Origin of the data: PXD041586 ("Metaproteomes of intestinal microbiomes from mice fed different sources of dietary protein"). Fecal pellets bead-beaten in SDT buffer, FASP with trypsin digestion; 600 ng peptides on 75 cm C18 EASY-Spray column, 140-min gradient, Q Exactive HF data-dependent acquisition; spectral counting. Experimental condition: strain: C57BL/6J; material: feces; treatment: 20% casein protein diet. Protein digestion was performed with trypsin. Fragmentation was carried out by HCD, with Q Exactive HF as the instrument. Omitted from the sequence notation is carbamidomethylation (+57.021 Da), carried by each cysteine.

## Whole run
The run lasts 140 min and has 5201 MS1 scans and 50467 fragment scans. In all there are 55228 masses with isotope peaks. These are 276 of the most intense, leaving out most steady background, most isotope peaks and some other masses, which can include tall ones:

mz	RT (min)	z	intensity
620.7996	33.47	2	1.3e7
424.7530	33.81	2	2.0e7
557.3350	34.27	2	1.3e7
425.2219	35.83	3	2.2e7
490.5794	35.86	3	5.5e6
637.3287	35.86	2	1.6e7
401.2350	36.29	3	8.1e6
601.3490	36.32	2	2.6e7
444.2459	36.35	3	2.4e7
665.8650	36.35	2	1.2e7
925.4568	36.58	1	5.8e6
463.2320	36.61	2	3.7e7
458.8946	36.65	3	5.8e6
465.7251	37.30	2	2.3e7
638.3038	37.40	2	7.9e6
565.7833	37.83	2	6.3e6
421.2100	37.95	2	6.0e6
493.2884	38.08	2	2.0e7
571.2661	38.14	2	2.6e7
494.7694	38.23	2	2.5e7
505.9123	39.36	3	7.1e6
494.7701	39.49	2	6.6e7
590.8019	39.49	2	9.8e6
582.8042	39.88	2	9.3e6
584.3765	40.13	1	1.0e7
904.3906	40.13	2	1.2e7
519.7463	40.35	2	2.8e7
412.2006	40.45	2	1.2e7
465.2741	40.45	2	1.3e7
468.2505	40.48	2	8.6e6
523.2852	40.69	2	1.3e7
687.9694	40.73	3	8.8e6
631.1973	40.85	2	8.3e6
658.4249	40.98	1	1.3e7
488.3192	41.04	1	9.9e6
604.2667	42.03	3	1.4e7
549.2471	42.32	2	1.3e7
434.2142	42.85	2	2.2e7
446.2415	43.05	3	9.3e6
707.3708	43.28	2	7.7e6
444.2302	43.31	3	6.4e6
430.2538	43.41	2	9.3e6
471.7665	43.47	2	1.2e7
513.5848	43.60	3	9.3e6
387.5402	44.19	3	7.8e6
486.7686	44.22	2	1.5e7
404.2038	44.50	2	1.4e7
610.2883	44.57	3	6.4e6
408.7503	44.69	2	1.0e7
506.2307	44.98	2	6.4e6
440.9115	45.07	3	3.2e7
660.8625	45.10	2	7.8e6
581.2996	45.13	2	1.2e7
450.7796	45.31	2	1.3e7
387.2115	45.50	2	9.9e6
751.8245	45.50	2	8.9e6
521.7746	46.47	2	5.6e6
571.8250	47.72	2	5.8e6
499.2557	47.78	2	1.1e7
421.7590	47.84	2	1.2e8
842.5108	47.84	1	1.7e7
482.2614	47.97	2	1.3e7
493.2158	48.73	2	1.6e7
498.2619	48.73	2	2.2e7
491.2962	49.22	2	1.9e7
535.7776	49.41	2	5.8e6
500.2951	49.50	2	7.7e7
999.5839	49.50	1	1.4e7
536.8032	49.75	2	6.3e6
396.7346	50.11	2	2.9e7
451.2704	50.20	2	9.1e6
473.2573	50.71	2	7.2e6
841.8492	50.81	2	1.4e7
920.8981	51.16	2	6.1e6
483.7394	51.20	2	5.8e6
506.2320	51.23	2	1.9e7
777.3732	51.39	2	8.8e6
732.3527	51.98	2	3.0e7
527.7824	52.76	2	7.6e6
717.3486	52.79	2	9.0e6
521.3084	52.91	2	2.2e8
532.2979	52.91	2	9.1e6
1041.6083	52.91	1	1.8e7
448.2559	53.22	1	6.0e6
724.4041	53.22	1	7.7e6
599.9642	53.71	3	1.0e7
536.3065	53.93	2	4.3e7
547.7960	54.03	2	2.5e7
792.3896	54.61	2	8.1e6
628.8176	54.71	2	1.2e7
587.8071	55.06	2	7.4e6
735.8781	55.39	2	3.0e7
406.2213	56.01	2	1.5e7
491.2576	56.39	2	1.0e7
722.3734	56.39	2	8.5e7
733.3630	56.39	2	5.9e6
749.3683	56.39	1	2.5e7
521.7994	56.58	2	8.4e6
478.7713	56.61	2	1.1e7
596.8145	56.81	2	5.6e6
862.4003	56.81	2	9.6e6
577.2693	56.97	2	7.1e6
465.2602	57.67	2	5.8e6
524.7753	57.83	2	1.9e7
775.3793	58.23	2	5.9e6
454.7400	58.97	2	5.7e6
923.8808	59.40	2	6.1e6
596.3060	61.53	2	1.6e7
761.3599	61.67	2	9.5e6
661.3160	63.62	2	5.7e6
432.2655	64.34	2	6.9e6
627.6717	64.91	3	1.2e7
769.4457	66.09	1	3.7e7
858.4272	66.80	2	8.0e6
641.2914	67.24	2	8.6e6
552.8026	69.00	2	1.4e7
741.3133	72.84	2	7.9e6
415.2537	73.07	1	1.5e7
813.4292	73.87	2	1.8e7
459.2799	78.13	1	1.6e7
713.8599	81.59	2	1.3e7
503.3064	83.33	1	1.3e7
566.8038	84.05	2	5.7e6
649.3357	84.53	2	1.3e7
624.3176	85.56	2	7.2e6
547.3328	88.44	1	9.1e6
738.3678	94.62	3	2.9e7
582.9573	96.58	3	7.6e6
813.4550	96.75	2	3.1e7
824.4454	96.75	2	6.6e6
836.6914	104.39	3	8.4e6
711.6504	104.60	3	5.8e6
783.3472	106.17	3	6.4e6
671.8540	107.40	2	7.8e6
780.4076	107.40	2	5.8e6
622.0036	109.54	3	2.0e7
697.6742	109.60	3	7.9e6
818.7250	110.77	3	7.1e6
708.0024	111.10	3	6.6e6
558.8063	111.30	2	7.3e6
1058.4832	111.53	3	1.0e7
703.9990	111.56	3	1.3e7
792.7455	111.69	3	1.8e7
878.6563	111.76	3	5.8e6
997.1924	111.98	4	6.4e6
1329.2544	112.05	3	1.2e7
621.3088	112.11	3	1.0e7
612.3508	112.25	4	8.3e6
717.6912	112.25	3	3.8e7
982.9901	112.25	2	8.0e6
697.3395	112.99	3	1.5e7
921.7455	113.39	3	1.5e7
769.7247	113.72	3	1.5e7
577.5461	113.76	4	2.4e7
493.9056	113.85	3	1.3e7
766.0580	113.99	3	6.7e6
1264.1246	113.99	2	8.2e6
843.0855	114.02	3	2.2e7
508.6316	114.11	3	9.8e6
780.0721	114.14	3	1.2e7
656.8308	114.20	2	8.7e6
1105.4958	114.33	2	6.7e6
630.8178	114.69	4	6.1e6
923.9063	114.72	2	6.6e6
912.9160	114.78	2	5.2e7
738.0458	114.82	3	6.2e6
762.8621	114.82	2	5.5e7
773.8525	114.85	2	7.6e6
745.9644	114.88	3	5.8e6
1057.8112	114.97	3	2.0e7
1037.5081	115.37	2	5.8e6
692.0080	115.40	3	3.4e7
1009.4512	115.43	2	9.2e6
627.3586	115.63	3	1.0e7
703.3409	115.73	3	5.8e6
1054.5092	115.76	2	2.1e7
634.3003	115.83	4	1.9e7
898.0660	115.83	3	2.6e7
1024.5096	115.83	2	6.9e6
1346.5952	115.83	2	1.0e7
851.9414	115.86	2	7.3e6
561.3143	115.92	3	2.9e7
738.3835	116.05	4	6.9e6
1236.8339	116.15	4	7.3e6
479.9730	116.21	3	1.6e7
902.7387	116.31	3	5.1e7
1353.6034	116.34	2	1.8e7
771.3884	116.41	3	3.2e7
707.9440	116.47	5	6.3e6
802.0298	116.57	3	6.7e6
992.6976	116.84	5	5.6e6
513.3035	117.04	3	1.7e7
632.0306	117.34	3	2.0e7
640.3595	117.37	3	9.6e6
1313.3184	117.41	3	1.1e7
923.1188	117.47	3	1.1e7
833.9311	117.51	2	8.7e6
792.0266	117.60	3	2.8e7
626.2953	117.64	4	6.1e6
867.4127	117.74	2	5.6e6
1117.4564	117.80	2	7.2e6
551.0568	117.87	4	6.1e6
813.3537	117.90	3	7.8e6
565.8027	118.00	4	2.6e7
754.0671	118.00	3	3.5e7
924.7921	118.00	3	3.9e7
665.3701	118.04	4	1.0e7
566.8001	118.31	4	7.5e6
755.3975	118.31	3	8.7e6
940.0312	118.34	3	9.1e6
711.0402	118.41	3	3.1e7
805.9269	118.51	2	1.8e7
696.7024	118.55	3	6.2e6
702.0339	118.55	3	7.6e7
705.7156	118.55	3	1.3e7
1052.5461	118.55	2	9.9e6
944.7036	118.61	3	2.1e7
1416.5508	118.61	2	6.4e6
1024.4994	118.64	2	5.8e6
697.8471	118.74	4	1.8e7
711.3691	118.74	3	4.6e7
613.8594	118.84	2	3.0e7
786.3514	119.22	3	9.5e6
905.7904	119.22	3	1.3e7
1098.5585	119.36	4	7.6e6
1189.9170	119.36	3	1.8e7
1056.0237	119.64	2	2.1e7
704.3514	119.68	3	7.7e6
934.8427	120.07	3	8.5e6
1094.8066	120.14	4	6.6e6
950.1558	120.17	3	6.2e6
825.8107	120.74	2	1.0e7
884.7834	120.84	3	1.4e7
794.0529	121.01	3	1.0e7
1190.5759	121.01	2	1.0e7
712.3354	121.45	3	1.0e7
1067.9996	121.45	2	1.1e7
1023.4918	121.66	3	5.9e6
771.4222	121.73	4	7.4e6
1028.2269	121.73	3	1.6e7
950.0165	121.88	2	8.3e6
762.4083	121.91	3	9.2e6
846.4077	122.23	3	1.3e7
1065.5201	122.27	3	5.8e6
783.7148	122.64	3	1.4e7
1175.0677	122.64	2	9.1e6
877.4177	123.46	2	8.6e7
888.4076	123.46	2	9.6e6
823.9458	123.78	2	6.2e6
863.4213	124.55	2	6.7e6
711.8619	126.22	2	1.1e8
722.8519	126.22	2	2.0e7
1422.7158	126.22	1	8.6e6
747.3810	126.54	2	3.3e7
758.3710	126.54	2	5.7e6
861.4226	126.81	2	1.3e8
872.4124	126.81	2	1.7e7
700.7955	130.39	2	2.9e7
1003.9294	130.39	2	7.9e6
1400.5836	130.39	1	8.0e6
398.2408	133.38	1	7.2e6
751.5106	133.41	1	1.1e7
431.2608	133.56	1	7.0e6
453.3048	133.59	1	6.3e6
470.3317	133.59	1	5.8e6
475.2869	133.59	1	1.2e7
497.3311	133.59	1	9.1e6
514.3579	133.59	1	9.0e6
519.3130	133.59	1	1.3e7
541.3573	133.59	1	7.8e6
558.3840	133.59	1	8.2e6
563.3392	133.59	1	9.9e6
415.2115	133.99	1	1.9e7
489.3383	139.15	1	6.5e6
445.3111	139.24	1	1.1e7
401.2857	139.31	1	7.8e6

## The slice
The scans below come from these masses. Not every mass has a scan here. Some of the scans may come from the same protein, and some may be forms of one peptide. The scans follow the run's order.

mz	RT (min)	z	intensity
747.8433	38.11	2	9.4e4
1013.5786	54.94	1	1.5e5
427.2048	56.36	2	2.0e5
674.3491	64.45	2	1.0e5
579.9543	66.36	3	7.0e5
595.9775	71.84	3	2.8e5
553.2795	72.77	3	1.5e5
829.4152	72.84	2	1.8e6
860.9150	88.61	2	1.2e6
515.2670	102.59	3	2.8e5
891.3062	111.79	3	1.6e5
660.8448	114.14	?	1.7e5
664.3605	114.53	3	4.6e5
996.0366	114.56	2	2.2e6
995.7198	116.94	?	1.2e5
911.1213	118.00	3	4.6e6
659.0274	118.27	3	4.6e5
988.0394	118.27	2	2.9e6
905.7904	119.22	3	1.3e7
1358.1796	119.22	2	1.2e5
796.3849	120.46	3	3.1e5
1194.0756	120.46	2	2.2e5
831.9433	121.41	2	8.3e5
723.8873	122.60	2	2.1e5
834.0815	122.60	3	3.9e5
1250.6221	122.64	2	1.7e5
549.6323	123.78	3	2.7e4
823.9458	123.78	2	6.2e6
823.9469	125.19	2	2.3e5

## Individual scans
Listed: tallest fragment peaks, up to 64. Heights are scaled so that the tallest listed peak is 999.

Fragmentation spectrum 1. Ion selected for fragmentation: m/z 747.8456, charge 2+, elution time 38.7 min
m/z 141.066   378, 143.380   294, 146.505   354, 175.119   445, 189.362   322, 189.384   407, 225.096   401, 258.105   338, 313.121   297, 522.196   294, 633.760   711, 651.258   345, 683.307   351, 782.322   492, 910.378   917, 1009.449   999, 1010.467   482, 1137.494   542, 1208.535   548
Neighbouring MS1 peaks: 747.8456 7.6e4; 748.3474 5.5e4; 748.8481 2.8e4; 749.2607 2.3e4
Rank 1: GTQAQVQEEYEGR (prob. 90%)
From: Polymeric immunoglobulin receptor (Pigr, O70570, Mus musculus)
Fragment annotation:
ion	m/z
b2-H2O	141.07
y1	175.12
int(QE)	258.11
y6	782.32
y7	910.38
y8	1009.45
y9	1137.49
y10	1208.54

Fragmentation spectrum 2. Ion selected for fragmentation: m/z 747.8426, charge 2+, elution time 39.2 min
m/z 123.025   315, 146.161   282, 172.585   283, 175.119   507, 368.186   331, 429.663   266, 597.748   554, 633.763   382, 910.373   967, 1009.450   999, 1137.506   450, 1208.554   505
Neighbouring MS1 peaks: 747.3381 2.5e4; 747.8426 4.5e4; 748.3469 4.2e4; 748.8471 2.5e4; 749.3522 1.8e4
The same precursor as scan 1 and at about the same time. Recurring here: scan 1's y1, y7, y8, y9 and y10.
Rank 1: GTQAQVQEEYEGR (prob. 90%)
From: Polymeric immunoglobulin receptor (Pigr, O70570, Mus musculus)
Fragment annotation:
ion	m/z
y1	175.12
y7	910.37
y8	1009.45
y9	1137.51
y10	1208.55

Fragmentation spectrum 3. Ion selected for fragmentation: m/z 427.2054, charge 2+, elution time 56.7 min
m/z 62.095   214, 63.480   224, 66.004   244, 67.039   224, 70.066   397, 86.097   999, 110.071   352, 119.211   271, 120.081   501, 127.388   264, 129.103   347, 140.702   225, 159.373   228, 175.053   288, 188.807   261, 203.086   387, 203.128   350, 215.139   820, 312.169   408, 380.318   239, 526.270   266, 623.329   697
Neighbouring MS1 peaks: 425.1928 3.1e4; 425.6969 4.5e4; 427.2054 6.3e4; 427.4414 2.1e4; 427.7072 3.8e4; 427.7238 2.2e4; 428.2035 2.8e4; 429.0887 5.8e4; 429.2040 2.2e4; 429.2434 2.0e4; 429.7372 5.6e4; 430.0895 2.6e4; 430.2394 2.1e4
Rank 1: no confident match

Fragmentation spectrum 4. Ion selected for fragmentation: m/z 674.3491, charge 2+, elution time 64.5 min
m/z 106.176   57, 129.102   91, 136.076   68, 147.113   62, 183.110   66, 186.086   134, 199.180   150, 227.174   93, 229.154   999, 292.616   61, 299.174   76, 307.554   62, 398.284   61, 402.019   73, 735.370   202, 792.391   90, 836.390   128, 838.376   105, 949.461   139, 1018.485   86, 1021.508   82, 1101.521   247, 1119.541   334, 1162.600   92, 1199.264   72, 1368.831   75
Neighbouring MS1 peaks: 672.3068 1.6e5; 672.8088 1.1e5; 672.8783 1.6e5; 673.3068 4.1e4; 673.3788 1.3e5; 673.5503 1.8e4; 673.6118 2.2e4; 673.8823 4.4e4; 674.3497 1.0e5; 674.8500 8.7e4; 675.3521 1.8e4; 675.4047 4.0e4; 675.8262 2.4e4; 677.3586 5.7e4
Rank 1: GQLEGHLGPETPL (prob. 99%)
From: Alkaline phosphatase (Alpi, F8VPQ6, Mus musculus)
Fragment annotation:
ion	m/z
b2	186.09
y2	229.15
b3	299.17
b7	735.37
b8	792.39
b10	1018.49
b11-H2O	1101.52
b11	1119.54
y11	1162.60

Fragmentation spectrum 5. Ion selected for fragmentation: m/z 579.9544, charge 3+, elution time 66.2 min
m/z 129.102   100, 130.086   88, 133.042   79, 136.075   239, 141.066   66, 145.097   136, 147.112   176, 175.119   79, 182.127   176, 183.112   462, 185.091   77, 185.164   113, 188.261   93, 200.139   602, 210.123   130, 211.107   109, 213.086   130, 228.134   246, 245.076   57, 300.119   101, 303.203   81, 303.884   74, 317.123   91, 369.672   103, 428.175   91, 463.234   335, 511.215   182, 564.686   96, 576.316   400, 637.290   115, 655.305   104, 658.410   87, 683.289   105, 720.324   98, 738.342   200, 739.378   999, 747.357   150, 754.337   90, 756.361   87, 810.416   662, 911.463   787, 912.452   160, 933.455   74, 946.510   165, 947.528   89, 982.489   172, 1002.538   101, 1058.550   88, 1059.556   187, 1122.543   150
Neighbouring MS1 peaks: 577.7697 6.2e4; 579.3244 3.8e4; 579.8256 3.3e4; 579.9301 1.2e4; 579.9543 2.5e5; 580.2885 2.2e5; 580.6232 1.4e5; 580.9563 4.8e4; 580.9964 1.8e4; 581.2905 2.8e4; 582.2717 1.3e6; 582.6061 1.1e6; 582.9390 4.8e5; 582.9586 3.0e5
Rank 1: QVPDSAGTATAYLCGVK (prob. 99%)
From: Alkaline phosphatase (Alpi, F8VPQ6, Mus musculus) (or a close relative)
Fragment annotation:
ion	m/z
y1-H2O	129.10
y1-NH3	130.09
immonium C(cam)	133.04
immonium Y	136.08
y1	147.11
int(PD-CO)	185.09
a2	200.14
b2-H2O	210.12
b2-NH3	211.11
int(PD)	213.09
b2	228.13
int(PDS)	300.12
y3	303.20
int(PDSAG)	428.18
y4	463.23
y5	576.32
b7-H2O	637.29
b7	655.31
b8-H2O	738.34
y6	739.38
y15-NH3^2	747.36
y7	810.42
y8	911.46

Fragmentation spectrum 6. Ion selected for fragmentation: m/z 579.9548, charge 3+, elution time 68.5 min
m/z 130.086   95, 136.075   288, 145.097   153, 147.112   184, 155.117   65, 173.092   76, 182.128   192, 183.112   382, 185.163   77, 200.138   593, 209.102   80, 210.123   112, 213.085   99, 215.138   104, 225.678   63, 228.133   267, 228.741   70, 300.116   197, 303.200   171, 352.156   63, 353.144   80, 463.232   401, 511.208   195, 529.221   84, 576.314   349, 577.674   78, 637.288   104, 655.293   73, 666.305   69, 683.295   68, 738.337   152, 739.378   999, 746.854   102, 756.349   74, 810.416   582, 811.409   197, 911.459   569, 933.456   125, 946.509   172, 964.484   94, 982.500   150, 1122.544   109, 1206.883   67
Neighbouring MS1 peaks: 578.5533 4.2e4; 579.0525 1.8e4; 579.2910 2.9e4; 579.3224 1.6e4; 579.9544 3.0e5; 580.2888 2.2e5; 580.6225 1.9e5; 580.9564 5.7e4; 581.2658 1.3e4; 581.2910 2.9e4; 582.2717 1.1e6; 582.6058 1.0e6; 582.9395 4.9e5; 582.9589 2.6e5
Same precursor as scan 5, but 2 min later. Recurring here: scan 5's b2, y1, y3, y4, y5, y6, y7 and y8.
Rank 1: QVPDSAGTATAYLCGVK (prob. 99%)
From: Alkaline phosphatase (Alpi, F8VPQ6, Mus musculus) (or a close relative)
Fragment annotation:
ion	m/z
y1-NH3	130.09
immonium Y	136.08
int(TA-CO)	145.10
y1	147.11
int(TA)	173.09
a2	200.14
b2-H2O	210.12
int(PD)	213.09
b2	228.13
int(PDS)	300.12
y3	303.20
y4	463.23
int(PDSAGT)	529.22
y5	576.31
b7-H2O	637.29
b8-H2O	738.34
y6	739.38
y15-H2O^2	746.85
b8	756.35
y7	810.42
y8	911.46
y9-H2O	964.48
y9	982.50

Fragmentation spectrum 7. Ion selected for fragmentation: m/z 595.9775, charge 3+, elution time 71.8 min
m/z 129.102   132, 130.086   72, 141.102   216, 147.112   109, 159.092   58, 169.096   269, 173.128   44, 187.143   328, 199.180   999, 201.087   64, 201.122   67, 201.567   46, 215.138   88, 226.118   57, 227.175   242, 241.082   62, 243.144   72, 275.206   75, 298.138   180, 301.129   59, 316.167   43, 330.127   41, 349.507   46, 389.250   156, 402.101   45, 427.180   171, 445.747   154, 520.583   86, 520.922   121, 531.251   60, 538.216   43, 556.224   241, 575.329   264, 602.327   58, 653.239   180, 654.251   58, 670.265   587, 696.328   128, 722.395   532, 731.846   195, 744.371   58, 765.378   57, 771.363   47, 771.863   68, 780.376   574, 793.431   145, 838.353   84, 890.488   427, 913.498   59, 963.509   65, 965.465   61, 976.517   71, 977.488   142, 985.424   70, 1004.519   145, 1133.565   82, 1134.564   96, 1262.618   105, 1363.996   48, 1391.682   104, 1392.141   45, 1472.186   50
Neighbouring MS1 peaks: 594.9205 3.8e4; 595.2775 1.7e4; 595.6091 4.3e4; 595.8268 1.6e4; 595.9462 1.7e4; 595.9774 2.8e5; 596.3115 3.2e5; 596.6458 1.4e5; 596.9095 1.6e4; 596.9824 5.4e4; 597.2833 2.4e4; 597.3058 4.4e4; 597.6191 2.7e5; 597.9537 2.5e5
Rank 1: IIPAEEENPAFWNKK (prob. 99%)
From: Alkaline phosphatase (Alpi, F8VPQ6, Mus musculus)
Fragment annotation:
ion	m/z
y1-H2O	129.10
y1-NH3	130.09
int(PA-CO)	141.10
y1	147.11
immonium W	159.09
int(PA)	169.10
a2	199.18
int(AE)	201.09
b2	227.18
int(NK)	243.14
y2	275.21
int(PAE)	298.14
int(WN)	301.13
int(PAF)	316.17
int(AEE)	330.13
y3	389.25
int(PAEE)	427.18
y7^2	445.75
y13^3	520.58
y13^3 iso1	520.92
int(PAEEE)	556.22
y4	575.33
int(PAEEEN)	670.27
y11^2	696.33
y5	722.40
y12^2	731.85
y13-H2O^2	771.36
y13-NH3^2	771.86
y13^2	780.38
y6	793.43
y7	890.49
y8	1004.52
y9	1133.57
y9 iso1	1134.56
y10	1262.62

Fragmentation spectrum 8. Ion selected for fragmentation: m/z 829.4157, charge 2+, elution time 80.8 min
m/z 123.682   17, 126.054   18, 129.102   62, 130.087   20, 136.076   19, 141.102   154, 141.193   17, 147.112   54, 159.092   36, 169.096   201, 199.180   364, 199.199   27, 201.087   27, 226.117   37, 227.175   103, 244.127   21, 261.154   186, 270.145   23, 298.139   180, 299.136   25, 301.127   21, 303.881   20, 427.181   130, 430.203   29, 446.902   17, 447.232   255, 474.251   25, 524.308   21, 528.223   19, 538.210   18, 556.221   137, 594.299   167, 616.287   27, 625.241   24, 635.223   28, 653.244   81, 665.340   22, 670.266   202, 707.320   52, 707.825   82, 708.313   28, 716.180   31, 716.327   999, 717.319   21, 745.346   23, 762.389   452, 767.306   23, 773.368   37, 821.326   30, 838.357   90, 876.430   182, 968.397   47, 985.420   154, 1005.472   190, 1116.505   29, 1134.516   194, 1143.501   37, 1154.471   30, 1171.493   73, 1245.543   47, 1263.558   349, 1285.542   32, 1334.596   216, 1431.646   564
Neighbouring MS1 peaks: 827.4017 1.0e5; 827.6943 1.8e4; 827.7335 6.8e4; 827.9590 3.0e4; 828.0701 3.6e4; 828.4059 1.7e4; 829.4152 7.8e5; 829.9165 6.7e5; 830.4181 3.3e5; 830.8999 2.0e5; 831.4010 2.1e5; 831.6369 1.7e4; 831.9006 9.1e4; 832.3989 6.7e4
Relative to scan 7, the neutral mass is about 128.09 Da lighter. Recurring here: scan 7's b2 and y1. Moved by the same mass: scan 7's y3 to 261.15 (y2 here), y4 to 447.23 (y3 here), y5 to 594.30 (y4 here), y6 to 665.34 (y5 here), y7 to 762.39 (y6 here).
Rank 1: IIPAEEENPAFWNK (prob. 99%)
From: Alkaline phosphatase (Alpi, F8VPQ6, Mus musculus)
Fragment annotation:
ion	m/z
y1-H2O	129.10
y1-NH3	130.09
int(PA-CO)	141.10
y1	147.11
immonium W	159.09
int(PA)	169.10
a2	199.18
int(AE)	201.09
b2	227.18
y2-NH3	244.13
y2	261.15
int(PAE)	298.14
int(WN)	301.13
int(PAEE)	427.18
y3-NH3	430.20
y3	447.23
b5	524.31
int(PAEEE)	556.22
y4	594.30
int(PAFWN)	616.29
y5	665.34
int(PAEEEN)	670.27
y12-H2O^2	707.32
y12-H2O^2 iso1	707.83
y12^2	716.33
y6	762.39
y7	876.43
y8	1005.47
y9-H2O	1116.51
y9	1134.52
y10-H2O	1245.54
y10	1263.56
y11	1334.60
y12	1431.65

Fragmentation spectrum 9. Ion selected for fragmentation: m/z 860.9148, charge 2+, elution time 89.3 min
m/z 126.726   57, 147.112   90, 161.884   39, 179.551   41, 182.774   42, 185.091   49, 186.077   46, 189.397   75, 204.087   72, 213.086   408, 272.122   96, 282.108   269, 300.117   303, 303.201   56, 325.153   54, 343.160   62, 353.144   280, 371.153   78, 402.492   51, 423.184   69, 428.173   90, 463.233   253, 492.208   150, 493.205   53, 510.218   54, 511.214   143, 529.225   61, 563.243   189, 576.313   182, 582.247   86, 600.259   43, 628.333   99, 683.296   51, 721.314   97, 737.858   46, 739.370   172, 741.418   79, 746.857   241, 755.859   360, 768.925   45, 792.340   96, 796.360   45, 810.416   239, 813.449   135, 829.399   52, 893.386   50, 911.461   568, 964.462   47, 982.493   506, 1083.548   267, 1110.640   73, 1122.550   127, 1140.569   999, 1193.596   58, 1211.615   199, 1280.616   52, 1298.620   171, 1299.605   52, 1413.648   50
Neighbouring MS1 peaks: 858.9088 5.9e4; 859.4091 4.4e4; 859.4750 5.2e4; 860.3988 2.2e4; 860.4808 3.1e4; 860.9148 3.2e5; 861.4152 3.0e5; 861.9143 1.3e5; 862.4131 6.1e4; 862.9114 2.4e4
Relative to scan 5, the neutral mass is about 17.03 Da lighter. The peaks in common include scan 5's y1, y3, y4, y5, y6, y7 and y8.
Rank 1: [Gln->pyro-Glu]-QVPDSAGTATAYLCGVK (prob. 99%)
From: Alkaline phosphatase (Alpi, F8VPQ6, Mus musculus) (or a close relative)
Fragment annotation:
ion	m/z
y1	147.11
int(PD-CO)	185.09
int(PD)	213.09
int(PDS-H2O)	282.11
int(PDS)	300.12
y3	303.20
int(PDSA)	371.15
b4	423.18
int(PDSAG)	428.17
y4	463.23
b5-H2O	492.21
b5	510.22
int(PDSAGT)	529.23
b6-H2O	563.24
y5	576.31
b8-H2O	721.31
y6	739.37
y15-H2O^2	746.86
y15^2	755.86
b9-H2O	792.34
y7	810.42
b10-H2O	893.39
y8	911.46
y9	982.49
y10	1083.55
y11-H2O	1122.55
y11	1140.57
y12-H2O	1193.60
y12	1211.62
y13-H2O	1280.62
y13	1298.62
y14	1413.65

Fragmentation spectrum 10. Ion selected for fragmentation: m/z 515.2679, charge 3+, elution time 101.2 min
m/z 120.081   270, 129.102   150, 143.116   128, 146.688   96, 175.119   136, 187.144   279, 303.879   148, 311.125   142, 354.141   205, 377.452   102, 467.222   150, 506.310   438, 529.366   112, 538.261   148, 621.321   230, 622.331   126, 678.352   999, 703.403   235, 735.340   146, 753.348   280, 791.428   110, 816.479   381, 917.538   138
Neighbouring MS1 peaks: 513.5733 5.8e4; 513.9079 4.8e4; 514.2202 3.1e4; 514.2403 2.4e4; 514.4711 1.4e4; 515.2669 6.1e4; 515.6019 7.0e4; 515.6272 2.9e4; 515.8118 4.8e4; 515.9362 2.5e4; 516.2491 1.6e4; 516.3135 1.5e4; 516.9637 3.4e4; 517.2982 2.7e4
Rank 1: SHEIATNLGDFALR (prob. 50%); alternatively SHEIATNLGDFAIR (prob. 50%)
From: Alpha-1-antitrypsin 1-4 (Serpina1d, Q00897, Mus musculus)
Fragment annotation (top candidate):
ion	m/z
immonium F	120.08
y1	175.12
b3	354.14
b4	467.22
y4	506.31
b5	538.26
y6	678.35
b7-H2O	735.34
b7	753.35
y7	791.43

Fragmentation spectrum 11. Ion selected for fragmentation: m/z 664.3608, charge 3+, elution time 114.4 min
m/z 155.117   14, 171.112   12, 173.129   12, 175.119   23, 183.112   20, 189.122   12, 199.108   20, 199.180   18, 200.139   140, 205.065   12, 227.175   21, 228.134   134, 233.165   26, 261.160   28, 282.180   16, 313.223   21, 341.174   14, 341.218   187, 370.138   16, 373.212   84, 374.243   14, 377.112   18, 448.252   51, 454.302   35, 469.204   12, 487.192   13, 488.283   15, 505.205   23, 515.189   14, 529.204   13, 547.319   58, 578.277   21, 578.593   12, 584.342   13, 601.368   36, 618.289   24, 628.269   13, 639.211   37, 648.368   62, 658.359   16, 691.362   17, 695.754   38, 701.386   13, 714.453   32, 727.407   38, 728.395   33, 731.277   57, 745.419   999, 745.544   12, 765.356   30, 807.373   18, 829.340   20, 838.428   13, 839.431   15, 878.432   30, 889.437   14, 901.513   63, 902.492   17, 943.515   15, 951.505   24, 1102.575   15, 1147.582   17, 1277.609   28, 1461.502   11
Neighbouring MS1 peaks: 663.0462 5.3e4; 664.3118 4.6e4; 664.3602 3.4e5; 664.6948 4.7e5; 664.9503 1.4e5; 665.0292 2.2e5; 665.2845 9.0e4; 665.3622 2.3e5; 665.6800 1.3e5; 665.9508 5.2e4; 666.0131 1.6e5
Rank 1: NLIIFLGDGM[Oxidation]GVPTVTATR (prob. 99%)
From: Alkaline phosphatase (Alpi, F8VPQ6, Mus musculus)
Fragment annotation:
ion	m/z
int(LG)	171.11
y1	175.12
int(PT)	199.11
int(LI-CO)	199.18
a2	200.14
int(GM[Oxidation])	205.07
int(LI)	227.18
b2	228.13
int(IF-CO)	233.17
int(IF)	261.16
a3	313.22
b3	341.22
y7^2	373.21
int(IIF)	374.24
int(GDGM[Oxidation])	377.11
y4	448.25
b4	454.30
y5	547.32
b5-NH3	584.34
b5	601.37
y6	648.37
parent-H2O^3	658.36
b6	714.45
y7-H2O	727.41
y7-NH3	728.40
y7	745.42
y9	901.51
b9	943.52
b11	1147.58
y13	1277.61

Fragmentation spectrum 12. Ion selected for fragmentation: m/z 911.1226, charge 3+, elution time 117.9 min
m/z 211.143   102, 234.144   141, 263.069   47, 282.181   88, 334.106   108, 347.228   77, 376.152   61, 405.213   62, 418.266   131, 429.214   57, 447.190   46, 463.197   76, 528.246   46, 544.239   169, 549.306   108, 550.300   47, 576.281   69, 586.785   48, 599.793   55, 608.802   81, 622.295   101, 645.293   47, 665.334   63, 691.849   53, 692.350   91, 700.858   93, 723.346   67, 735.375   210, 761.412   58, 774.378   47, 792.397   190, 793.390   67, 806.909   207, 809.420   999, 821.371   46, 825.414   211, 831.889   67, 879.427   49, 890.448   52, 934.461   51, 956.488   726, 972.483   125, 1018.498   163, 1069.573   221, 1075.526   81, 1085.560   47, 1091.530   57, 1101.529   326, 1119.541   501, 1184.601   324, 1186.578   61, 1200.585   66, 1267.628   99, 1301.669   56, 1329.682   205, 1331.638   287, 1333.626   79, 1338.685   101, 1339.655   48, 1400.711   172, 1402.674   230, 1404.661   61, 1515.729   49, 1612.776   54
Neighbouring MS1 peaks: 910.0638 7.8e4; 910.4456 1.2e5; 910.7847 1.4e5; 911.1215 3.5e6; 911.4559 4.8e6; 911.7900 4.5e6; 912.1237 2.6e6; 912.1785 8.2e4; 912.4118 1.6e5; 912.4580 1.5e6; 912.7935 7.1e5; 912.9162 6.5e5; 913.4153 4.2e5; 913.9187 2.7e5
Relative to scan 4, this peptide measures about 1383.66 Da heavier. Shared peaks include scan 4's b7, b8, b10 and b11.
Rank 1: GQLEGHLGPETPLAM[Oxidation]DLFPYMALSK (prob. 99%)
From: Alkaline phosphatase (Alpi, F8VPQ6, Mus musculus)
Fragment annotation:
ion	m/z
int(PL)	211.14
y2	234.14
int(M[Oxidation]D)	263.07
int(PLA)	282.18
int(AM[Oxidation]D)	334.11
y3	347.23
int(M[Oxidation]DL)	376.15
y7^2	405.21
y4	418.27
int(PLAM[Oxidation])	429.21
int(LAM[Oxidation]D)	447.19
int(PYMA)	463.20
int(PLAM[Oxidation]D)	544.24
y5	549.31
int(PYMAL)	576.28
b12-H2O^2	599.79
b12^2	608.80
b6	622.30
b13^2	665.33
b14-H2O^2	691.85
b14-NH3^2	692.35
b14^2	700.86
b7	735.38
b15^2	774.38
b8	792.40
y14^2	806.91
y7	809.42
b16^2	831.89
b17-H2O^2	879.43
y8	956.49
b10	1018.50
y9	1069.57
b11-H2O	1101.53
b11	1119.54
y10	1184.60
b13	1329.68
y11	1331.64
b14	1400.71
y12	1402.67

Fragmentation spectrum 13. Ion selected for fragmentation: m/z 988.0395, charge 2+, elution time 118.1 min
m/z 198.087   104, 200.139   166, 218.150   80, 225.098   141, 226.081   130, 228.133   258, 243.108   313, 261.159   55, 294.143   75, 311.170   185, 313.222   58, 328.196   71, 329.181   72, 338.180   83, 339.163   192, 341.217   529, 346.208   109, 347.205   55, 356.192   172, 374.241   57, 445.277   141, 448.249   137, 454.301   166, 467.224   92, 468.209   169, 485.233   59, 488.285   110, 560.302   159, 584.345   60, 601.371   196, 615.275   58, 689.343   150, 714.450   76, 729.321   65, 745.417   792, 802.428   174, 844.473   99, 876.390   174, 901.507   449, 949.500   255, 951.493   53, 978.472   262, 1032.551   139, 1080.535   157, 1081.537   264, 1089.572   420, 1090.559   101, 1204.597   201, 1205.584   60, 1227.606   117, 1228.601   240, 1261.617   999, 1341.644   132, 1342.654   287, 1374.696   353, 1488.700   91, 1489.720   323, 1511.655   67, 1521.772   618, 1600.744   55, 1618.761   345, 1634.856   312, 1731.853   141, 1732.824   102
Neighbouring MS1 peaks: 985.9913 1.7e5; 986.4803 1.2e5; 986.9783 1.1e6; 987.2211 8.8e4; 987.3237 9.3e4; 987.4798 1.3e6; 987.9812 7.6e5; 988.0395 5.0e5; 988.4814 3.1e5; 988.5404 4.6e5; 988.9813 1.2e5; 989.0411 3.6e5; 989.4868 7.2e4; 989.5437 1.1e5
Against scan 11, this peptide measures about 16.00 Da lighter. Shared peaks include that scan's b2, b3, b4, b5, b6, y4, y7 and y9. Moved by the same mass: that scan's y13 to 1261.62.
Rank 1: NLIIFLGDGMGVPTVTATR (prob. 99%)
From: Alkaline phosphatase (Alpi, F8VPQ6, Mus musculus)
Fragment annotation:
ion	m/z
a2	200.14
b2	228.13
int(IF)	261.16
a3	313.22
b3	341.22
y3	347.21
int(IIF)	374.24
y4	448.25
b4	454.30
b5-NH3	584.35
b5	601.37
b6	714.45
y7	745.42
y8	844.47
y9	901.51
y10	1032.55
y11	1089.57
y12	1204.60
y13	1261.62
y14	1374.70
y15	1521.77
y16	1634.86

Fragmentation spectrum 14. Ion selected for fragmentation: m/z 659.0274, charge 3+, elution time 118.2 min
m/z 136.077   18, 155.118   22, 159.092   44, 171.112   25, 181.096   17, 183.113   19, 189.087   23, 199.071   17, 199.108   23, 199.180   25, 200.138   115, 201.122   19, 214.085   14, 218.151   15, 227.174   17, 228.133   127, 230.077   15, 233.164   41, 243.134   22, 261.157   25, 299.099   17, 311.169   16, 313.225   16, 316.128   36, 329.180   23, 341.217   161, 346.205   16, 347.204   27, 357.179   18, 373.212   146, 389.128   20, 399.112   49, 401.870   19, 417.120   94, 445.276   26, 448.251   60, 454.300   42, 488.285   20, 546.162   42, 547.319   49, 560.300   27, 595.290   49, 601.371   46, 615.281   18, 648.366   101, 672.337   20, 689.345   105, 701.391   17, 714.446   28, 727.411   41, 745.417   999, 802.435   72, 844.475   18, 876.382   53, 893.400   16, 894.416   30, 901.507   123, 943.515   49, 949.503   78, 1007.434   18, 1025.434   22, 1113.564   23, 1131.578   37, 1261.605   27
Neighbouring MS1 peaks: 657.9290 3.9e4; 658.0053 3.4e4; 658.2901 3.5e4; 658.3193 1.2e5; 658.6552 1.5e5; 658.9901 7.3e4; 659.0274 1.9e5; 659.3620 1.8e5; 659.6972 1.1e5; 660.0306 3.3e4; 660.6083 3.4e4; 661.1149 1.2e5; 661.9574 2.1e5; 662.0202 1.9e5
The same neutral mass as scan 13, at another charge and at about the same time. Shared peaks include that scan's b5, b6, y3, y4, y7, y8, y9 and y13.
Rank 1: NLIIFLGDGMGVPTVTATR (prob. 99%)
From: Alkaline phosphatase (Alpi, F8VPQ6, Mus musculus)
Fragment annotation:
ion	m/z
int(LG)	171.11
int(PT-H2O)	181.10
int(TV-H2O)	183.11
int(PT)	199.11
int(LI-CO)	199.18
a2	200.14
int(TV)	201.12
int(LI)	227.17
b2	228.13
int(GDG)	230.08
int(IF-CO)	233.16
int(IF)	261.16
a3	313.23
b3	341.22
y3	347.20
y7^2	373.21
y4	448.25
b4	454.30
y5	547.32
b5	601.37
y6	648.37
b6	714.45
y7-H2O	727.41
y7	745.42
y8	844.48
y9	901.51
b9	943.52
b11-H2O	1113.56
b11	1131.58
y13	1261.61

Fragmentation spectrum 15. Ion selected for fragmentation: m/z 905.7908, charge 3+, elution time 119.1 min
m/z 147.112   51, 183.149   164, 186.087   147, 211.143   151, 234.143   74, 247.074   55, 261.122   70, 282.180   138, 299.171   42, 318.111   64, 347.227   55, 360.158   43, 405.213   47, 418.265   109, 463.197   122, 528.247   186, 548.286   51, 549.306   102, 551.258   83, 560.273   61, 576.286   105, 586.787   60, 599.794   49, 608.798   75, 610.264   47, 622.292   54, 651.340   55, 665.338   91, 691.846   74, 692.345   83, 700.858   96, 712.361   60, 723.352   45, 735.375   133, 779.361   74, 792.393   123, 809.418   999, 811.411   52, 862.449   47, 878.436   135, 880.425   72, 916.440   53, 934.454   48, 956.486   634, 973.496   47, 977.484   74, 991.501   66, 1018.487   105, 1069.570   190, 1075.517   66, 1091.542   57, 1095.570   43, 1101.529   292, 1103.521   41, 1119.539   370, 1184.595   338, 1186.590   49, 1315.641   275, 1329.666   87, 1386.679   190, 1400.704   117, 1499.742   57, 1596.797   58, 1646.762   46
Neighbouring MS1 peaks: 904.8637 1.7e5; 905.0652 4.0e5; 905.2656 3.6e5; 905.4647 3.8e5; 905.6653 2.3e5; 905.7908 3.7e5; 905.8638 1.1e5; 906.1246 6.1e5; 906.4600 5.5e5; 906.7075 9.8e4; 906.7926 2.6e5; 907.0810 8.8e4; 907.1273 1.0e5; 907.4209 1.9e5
Against scan 12, this peptide measures about 16.00 Da lighter. Recurring here: scan 12's y3, y4, y5, y7, y7^2, y8, y9 and y10. Shifted by that mass: that scan's y11 to 1315.64, y12 to 1386.68.
Rank 1: GQLEGHLGPETPLAMDLFPYMALSK (prob. 99%)
From: Alkaline phosphatase (Alpi, F8VPQ6, Mus musculus)
Fragment annotation:
ion	m/z
y1	147.11
int(PL-CO)	183.15
b2	186.09
int(PL)	211.14
y2	234.14
int(MD)	247.07
int(PY)	261.12
int(PLA)	282.18
b3	299.17
int(AMD)	318.11
y3	347.23
int(MDL)	360.16
y7^2	405.21
y4	418.27
int(PYMA)	463.20
int(PLAMD)	528.25
y5	549.31
b11^2	560.27
int(PYMAL)	576.29
b12-H2O^2	599.79
b12^2	608.80
b6	622.29
b13^2	665.34
b14-H2O^2	691.85
b14-NH3^2	692.35
b14^2	700.86
y6	712.36
b7	735.38
b8	792.39
y7	809.42
b17^2	880.43
y8	956.49
b10	1018.49
y9	1069.57
b20-NH3^2	1075.52
a11	1091.54
b11-H2O	1101.53
b11	1119.54
y10	1184.60
y11	1315.64
b13	1329.67
y12	1386.68
b14	1400.70
y13	1499.74
y14	1596.80
b16	1646.76

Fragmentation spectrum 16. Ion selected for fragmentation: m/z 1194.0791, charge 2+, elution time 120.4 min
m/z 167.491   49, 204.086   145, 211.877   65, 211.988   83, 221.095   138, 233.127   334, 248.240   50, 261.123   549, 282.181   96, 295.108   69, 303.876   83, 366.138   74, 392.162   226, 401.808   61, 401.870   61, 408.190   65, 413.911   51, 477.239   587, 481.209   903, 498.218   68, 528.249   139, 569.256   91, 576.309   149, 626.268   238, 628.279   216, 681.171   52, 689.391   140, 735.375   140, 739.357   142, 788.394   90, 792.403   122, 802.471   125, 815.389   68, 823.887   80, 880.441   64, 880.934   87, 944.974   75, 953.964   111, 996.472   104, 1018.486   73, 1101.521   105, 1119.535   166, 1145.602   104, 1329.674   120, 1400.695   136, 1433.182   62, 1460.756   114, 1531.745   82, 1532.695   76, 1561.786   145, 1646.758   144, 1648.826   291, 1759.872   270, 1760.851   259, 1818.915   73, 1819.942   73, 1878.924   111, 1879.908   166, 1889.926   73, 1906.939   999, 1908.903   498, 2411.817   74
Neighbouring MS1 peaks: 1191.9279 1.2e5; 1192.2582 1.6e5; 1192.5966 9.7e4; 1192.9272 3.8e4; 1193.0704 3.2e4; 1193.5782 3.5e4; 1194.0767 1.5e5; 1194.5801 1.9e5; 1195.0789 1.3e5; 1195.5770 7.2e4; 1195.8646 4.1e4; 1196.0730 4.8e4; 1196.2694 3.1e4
Compared with scan 15, this peptide measures about 328.21 Da lighter. Shared peaks include scan 15's b7, b8, b10, b11, b13, b14, b16 and b17^2. Moved by the same mass: scan 15's y5 to 221.10 (y2 here), y7 to 481.21 (y4 here), y8 to 628.28 (y5 here).
Rank 1: GQLEGHLGPETPLAMDLFPYMA (prob. 99%)
From: Alkaline phosphatase (Alpi, F8VPQ6, Mus musculus)
Fragment annotation:
ion	m/z
y2	221.10
int(PY-CO)	233.13
int(PY)	261.12
int(PLA)	282.18
int(YM)	295.11
int(PYM)	392.16
int(FPY)	408.19
y4	481.21
int(PLAMD)	528.25
y5	628.28
b7	735.38
b8	792.40
b16-NH3^2	815.39
b16^2	823.89
b17^2	880.44
b18-H2O^2	944.97
b18^2	953.96
b10	1018.49
y20^2	1101.52
b11	1119.54
b13	1329.67
b14	1400.70
b15	1531.75
b16	1646.76
b17	1759.87
a18	1878.92
b18-NH3	1889.93
b18	1906.94

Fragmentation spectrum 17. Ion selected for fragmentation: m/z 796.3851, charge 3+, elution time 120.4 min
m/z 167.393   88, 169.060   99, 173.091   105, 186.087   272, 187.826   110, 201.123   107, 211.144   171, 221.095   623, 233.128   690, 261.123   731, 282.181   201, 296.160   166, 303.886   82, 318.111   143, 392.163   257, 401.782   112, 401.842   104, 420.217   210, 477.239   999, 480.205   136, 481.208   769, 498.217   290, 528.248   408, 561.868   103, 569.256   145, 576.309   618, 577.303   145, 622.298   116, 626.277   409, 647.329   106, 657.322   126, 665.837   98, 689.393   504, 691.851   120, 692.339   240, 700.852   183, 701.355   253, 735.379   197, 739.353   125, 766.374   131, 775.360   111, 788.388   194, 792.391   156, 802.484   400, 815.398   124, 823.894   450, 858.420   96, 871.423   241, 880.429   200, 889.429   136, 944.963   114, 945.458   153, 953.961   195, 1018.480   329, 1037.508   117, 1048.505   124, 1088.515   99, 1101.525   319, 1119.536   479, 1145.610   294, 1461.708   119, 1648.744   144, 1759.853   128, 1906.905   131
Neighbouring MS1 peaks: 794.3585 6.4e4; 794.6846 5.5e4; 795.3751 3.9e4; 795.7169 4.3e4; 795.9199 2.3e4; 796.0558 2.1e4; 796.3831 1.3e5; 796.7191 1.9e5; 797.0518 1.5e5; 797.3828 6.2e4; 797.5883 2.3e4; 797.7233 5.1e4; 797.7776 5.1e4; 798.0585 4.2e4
The same neutral mass as scan 16, at another charge and at about the same time. The peaks in common include scan 16's b16^2, b17, b17^2, b18, b18^2, y2, y4 and y20^2.
Rank 1: GQLEGHLGPETPLAMDLFPYMA (prob. 99%)
From: Alkaline phosphatase (Alpi, F8VPQ6, Mus musculus)
Fragment annotation:
ion	m/z
b2-NH3	169.06
b2	186.09
y2	221.10
int(PLA)	282.18
int(AMD)	318.11
int(PYM)	392.16
y4	481.21
int(PLAMD)	528.25
b6	622.30
b14-H2O^2	691.85
b14-NH3^2	692.34
b14^2	700.85
b14^2 iso1	701.36
b7	735.38
b15^2	766.37
b8-NH3	775.36
b8	792.39
b16-NH3^2	815.40
b16^2	823.89
b17-H2O^2	871.42
b17^2	880.43
b9	889.43
b18-H2O^2	944.96
b18-NH3^2	945.46
b18^2	953.96
b10	1018.48
y20^2	1101.53
b11	1119.54
b17	1759.85
b18	1906.91

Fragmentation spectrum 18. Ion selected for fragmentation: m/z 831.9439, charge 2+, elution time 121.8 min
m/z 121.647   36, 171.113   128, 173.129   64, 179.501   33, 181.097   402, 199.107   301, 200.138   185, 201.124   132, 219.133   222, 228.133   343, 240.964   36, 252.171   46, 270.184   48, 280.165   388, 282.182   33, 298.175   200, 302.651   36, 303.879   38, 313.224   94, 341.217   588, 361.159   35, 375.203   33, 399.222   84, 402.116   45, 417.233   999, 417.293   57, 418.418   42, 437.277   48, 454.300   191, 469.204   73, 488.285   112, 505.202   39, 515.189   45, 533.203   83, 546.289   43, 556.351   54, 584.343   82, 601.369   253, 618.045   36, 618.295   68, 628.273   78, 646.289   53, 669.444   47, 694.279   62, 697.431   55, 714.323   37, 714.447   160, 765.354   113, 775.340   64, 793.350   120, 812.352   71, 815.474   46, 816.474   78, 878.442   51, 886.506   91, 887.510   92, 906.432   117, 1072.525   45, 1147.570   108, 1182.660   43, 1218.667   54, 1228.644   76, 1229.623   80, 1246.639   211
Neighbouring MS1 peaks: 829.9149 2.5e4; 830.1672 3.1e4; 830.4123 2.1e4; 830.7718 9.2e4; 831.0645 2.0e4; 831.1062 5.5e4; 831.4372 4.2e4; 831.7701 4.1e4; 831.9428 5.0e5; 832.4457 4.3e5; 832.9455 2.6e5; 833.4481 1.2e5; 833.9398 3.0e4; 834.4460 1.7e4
Compared with scan 11, the neutral mass is about 328.19 Da lighter. Shared peaks include scan 11's b2, b3, b4, b5, b6 and b11. Shifted by that mass: that scan's y5 to 219.13 (y2 here), y7 to 417.23 (y4 here).
Rank 1: NLIIFLGDGM[Oxidation]GVPTVT (prob. 98%)
From: Alkaline phosphatase (Alpi, F8VPQ6, Mus musculus)
Fragment annotation:
ion	m/z
int(LG)	171.11
int(PT-H2O)	181.10
int(PT)	199.11
a2	200.14
y2-H2O	201.12
y2	219.13
b2	228.13
int(VPT-H2O)	280.17
int(VPT)	298.18
a3	313.22
b3	341.22
y4-H2O	399.22
y4	417.23
b4-NH3	437.28
b4	454.30
b5-NH3	584.34
b5	601.37
b6-NH3	697.43
b6	714.45
b8	886.51
b8 iso1	887.51
b11	1147.57
b12-H2O	1228.64
b12-NH3	1229.62
b12	1246.64

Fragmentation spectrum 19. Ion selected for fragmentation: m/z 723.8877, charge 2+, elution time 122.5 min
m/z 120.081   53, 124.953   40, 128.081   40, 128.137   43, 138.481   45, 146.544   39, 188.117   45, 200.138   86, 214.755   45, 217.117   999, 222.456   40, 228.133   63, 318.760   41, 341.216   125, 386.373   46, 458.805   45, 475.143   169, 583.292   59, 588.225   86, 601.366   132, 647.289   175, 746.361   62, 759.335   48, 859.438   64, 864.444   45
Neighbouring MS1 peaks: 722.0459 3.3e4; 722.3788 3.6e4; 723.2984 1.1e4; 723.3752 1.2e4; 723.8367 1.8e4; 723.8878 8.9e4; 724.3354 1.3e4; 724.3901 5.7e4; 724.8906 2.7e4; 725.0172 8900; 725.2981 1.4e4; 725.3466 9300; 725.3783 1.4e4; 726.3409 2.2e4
Compared with scan 14, this peptide measures about 528.30 Da lighter. Recurring here: scan 14's b2, b3 and b5. Moved by the same mass: that scan's y7 to 217.12 (y2 here).
Rank 1: NLIIFLGDGMGVPT (prob. 75%)
From: Alkaline phosphatase (Alpi, F8VPQ6, Mus musculus), if the peptide is right
Fragment annotation:
ion	m/z
immonium F	120.08
a2	200.14
y2	217.12
b2	228.13
b3	341.22
b5	601.37

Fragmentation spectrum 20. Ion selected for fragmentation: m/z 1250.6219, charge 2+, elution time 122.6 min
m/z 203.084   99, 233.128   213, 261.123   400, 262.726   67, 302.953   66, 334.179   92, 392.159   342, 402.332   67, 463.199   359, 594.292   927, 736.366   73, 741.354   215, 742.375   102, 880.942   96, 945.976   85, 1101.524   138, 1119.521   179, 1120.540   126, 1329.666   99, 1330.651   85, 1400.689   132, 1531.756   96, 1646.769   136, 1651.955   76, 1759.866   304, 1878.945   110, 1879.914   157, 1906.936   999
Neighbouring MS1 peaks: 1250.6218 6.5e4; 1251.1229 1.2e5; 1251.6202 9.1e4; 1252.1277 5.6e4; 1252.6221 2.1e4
Compared with scan 16, this peptide measures about 113.09 Da heavier. Recurring here: that scan's b11, b13, b14, b15, b16, b17 and b18. Moved by the same mass: scan 16's y2 to 334.18 (y3 here), y4 to 594.29 (y5 here), y5 to 741.35 (y6 here).
Rank 1: GQLEGHLGPETPLAMDLFPYMAL (prob. 90%)
From: Alkaline phosphatase (Alpi, F8VPQ6, Mus musculus)
Fragment annotation:
ion	m/z
int(AM)	203.08
int(PY-CO)	233.13
int(PY)	261.12
y3	334.18
int(PYM)	392.16
int(PYMA)	463.20
y5	594.29
y6	741.35
y20^2	1101.52
b11	1119.52
b13	1329.67
b14	1400.69
b15	1531.76
b16	1646.77
b17	1759.87
y17	1878.95
b18	1906.94

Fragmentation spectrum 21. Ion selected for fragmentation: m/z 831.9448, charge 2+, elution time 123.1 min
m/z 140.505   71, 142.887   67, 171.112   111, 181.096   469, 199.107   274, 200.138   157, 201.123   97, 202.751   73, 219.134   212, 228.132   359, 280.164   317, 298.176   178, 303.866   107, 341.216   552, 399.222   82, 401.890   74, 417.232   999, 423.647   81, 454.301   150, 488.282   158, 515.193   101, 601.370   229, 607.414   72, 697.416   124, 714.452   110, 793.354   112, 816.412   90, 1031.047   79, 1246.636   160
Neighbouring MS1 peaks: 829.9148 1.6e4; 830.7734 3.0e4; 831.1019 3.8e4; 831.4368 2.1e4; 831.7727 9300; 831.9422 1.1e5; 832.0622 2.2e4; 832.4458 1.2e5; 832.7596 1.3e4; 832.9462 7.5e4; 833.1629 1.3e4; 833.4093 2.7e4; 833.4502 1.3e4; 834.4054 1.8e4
The same precursor as scan 18. The peaks in common include that scan's b2, b3, b4, b5, b6, b12, y2 and y4.
Rank 1: NLIIFLGDGM[Oxidation]GVPTVT (prob. 90%)
From: Alkaline phosphatase (Alpi, F8VPQ6, Mus musculus)
Fragment annotation:
ion	m/z
int(LG)	171.11
int(PT-H2O)	181.10
int(PT)	199.11
a2	200.14
y2-H2O	201.12
y2	219.13
b2	228.13
int(VPT-H2O)	280.16
int(VPT)	298.18
b3	341.22
y4-H2O	399.22
y4	417.23
b4	454.30
b5	601.37
b6-NH3	697.42
b6	714.45
b12	1246.64

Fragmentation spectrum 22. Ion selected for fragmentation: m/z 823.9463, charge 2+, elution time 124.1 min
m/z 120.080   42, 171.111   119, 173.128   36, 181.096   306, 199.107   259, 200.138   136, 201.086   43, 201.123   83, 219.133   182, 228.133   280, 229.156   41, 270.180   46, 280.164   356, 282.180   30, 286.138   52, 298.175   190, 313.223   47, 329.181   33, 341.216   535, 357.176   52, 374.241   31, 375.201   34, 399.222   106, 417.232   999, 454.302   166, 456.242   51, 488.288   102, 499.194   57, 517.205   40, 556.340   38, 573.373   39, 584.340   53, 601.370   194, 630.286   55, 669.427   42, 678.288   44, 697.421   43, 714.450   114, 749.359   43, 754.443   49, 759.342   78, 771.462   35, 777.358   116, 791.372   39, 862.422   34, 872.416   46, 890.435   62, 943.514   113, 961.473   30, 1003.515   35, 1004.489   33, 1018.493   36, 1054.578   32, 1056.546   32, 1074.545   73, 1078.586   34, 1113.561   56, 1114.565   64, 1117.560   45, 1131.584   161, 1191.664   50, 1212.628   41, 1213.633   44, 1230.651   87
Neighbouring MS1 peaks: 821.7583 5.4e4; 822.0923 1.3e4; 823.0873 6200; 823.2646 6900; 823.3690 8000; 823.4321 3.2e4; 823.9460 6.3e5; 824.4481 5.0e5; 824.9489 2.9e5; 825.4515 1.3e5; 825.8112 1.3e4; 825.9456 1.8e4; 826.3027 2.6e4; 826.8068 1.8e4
Compared with scan 18, the neutral mass is about 16.00 Da lighter. Recurring here: that scan's b2, b3, b4, b5, b6, y2 and y4. Moved by the same mass: scan 18's b11 to 1131.58, b12 to 1230.65.
Rank 1: NLIIFLGDGMGVPTVT (prob. 98%)
From: Alkaline phosphatase (Alpi, F8VPQ6, Mus musculus)
Fragment annotation:
ion	m/z
immonium F	120.08
int(LG)	171.11
int(PT-H2O)	181.10
int(PT)	199.11
a2	200.14
y2-H2O	201.12
y2	219.13
b2	228.13
int(VPT-H2O)	280.16
int(LGD)	286.14
int(VPT)	298.18
a3	313.22
b3	341.22
int(IIF)	374.24
y4-H2O	399.22
y4	417.23
b4	454.30
a5	573.37
b5-NH3	584.34
b5	601.37
b6-NH3	697.42
b6	714.45
b7-NH3	754.44
b7	771.46
b9	943.51
b10-H2O	1056.55
b10	1074.55
b11-H2O	1113.56
b11-NH3	1114.57
b11	1131.58
b12-H2O	1212.63
b12-NH3	1213.63
b12	1230.65

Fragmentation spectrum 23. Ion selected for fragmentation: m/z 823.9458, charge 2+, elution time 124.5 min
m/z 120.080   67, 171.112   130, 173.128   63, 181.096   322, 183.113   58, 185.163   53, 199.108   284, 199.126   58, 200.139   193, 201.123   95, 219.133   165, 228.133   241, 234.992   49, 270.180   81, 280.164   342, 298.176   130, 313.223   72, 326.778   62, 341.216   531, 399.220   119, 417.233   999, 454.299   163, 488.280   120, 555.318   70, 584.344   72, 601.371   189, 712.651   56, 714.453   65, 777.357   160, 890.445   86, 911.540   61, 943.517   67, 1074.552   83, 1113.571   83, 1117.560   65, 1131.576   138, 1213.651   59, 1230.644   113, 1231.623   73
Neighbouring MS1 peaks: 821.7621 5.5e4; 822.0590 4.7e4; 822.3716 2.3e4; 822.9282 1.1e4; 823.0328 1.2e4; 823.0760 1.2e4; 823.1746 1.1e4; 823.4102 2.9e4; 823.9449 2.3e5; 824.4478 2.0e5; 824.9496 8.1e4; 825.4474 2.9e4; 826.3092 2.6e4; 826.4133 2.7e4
Same precursor as scan 22 and at about the same time. Recurring here: scan 22's b5, b6, b9, b10, b11, b12, y2 and y4.
Rank 1: NLIIFLGDGMGVPTVT (prob. 98%)
From: Alkaline phosphatase (Alpi, F8VPQ6, Mus musculus)
Fragment annotation:
ion	m/z
immonium F	120.08
int(LG)	171.11
int(PT-H2O)	181.10
int(PT)	199.11
a2	200.14
y2-H2O	201.12
y2	219.13
b2	228.13
int(VPT-H2O)	280.16
int(VPT)	298.18
a3	313.22
b3	341.22
y4-H2O	399.22
y4	417.23
b4	454.30
y6-H2O	555.32
b5-NH3	584.34
b5	601.37
b6	714.45
b9	943.52
b10	1074.55
b11-H2O	1113.57
b11	1131.58
b12	1230.64

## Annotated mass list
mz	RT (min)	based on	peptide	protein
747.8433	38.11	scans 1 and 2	GTQAQVQEEYEGR	Pigr
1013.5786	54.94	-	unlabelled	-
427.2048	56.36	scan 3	unlabelled	-
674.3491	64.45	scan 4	GQLEGHLGPETPL	Alpi
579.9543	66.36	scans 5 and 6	QVPDSAGTATAYLCGVK	Alpi (or a close relative)
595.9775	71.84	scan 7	IIPAEEENPAFWNKK	Alpi
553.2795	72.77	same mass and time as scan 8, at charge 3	IIPAEEENPAFWNK	Alpi
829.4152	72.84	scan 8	IIPAEEENPAFWNK	Alpi
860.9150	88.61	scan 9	[Gln->pyro-Glu]-QVPDSAGTATAYLCGVK	Alpi (or a close relative)
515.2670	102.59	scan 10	SHEIATNLGDFALR (I or L uncertain)	Serpina1d
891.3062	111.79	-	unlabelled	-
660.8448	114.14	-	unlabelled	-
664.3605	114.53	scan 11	NLIIFLGDGM[Oxidation]GVPTVTATR	Alpi
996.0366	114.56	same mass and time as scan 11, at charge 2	NLIIFLGDGM[Oxidation]GVPTVTATR	Alpi
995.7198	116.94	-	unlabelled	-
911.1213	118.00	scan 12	GQLEGHLGPETPLAM[Oxidation]DLFPYMALSK	Alpi
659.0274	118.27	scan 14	NLIIFLGDGMGVPTVTATR	Alpi
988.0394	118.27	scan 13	NLIIFLGDGMGVPTVTATR	Alpi
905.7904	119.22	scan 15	GQLEGHLGPETPLAMDLFPYMALSK	Alpi
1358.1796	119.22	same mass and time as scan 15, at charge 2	GQLEGHLGPETPLAMDLFPYMALSK	Alpi
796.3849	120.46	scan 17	GQLEGHLGPETPLAMDLFPYMA	Alpi
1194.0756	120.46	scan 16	GQLEGHLGPETPLAMDLFPYMA	Alpi
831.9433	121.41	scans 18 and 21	NLIIFLGDGM[Oxidation]GVPTVT	Alpi
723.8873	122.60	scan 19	NLIIFLGDGMGVPT (uncertain)	Alpi, if the peptide is right
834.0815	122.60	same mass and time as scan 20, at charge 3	GQLEGHLGPETPLAMDLFPYMAL	Alpi
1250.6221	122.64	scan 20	GQLEGHLGPETPLAMDLFPYMAL	Alpi
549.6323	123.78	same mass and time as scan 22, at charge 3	NLIIFLGDGMGVPTVT	Alpi
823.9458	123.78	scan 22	NLIIFLGDGMGVPTVT	Alpi
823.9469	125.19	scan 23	NLIIFLGDGMGVPTVT	Alpi

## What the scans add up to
- Scans 4, 5, 6, 7, 8, 9, 11, 12, 13, 14, 15, 16, 17, 18, 20, 21, 22 and 23: 9 peptides of Alkaline phosphatase (Alpi, F8VPQ6, Mus musculus). These scans cover residues 21-35, 55-73, 77-101 and 108-124 of its 554 residues. 1 of the peptides could also come from a close relative. Scan 19 may belong here too.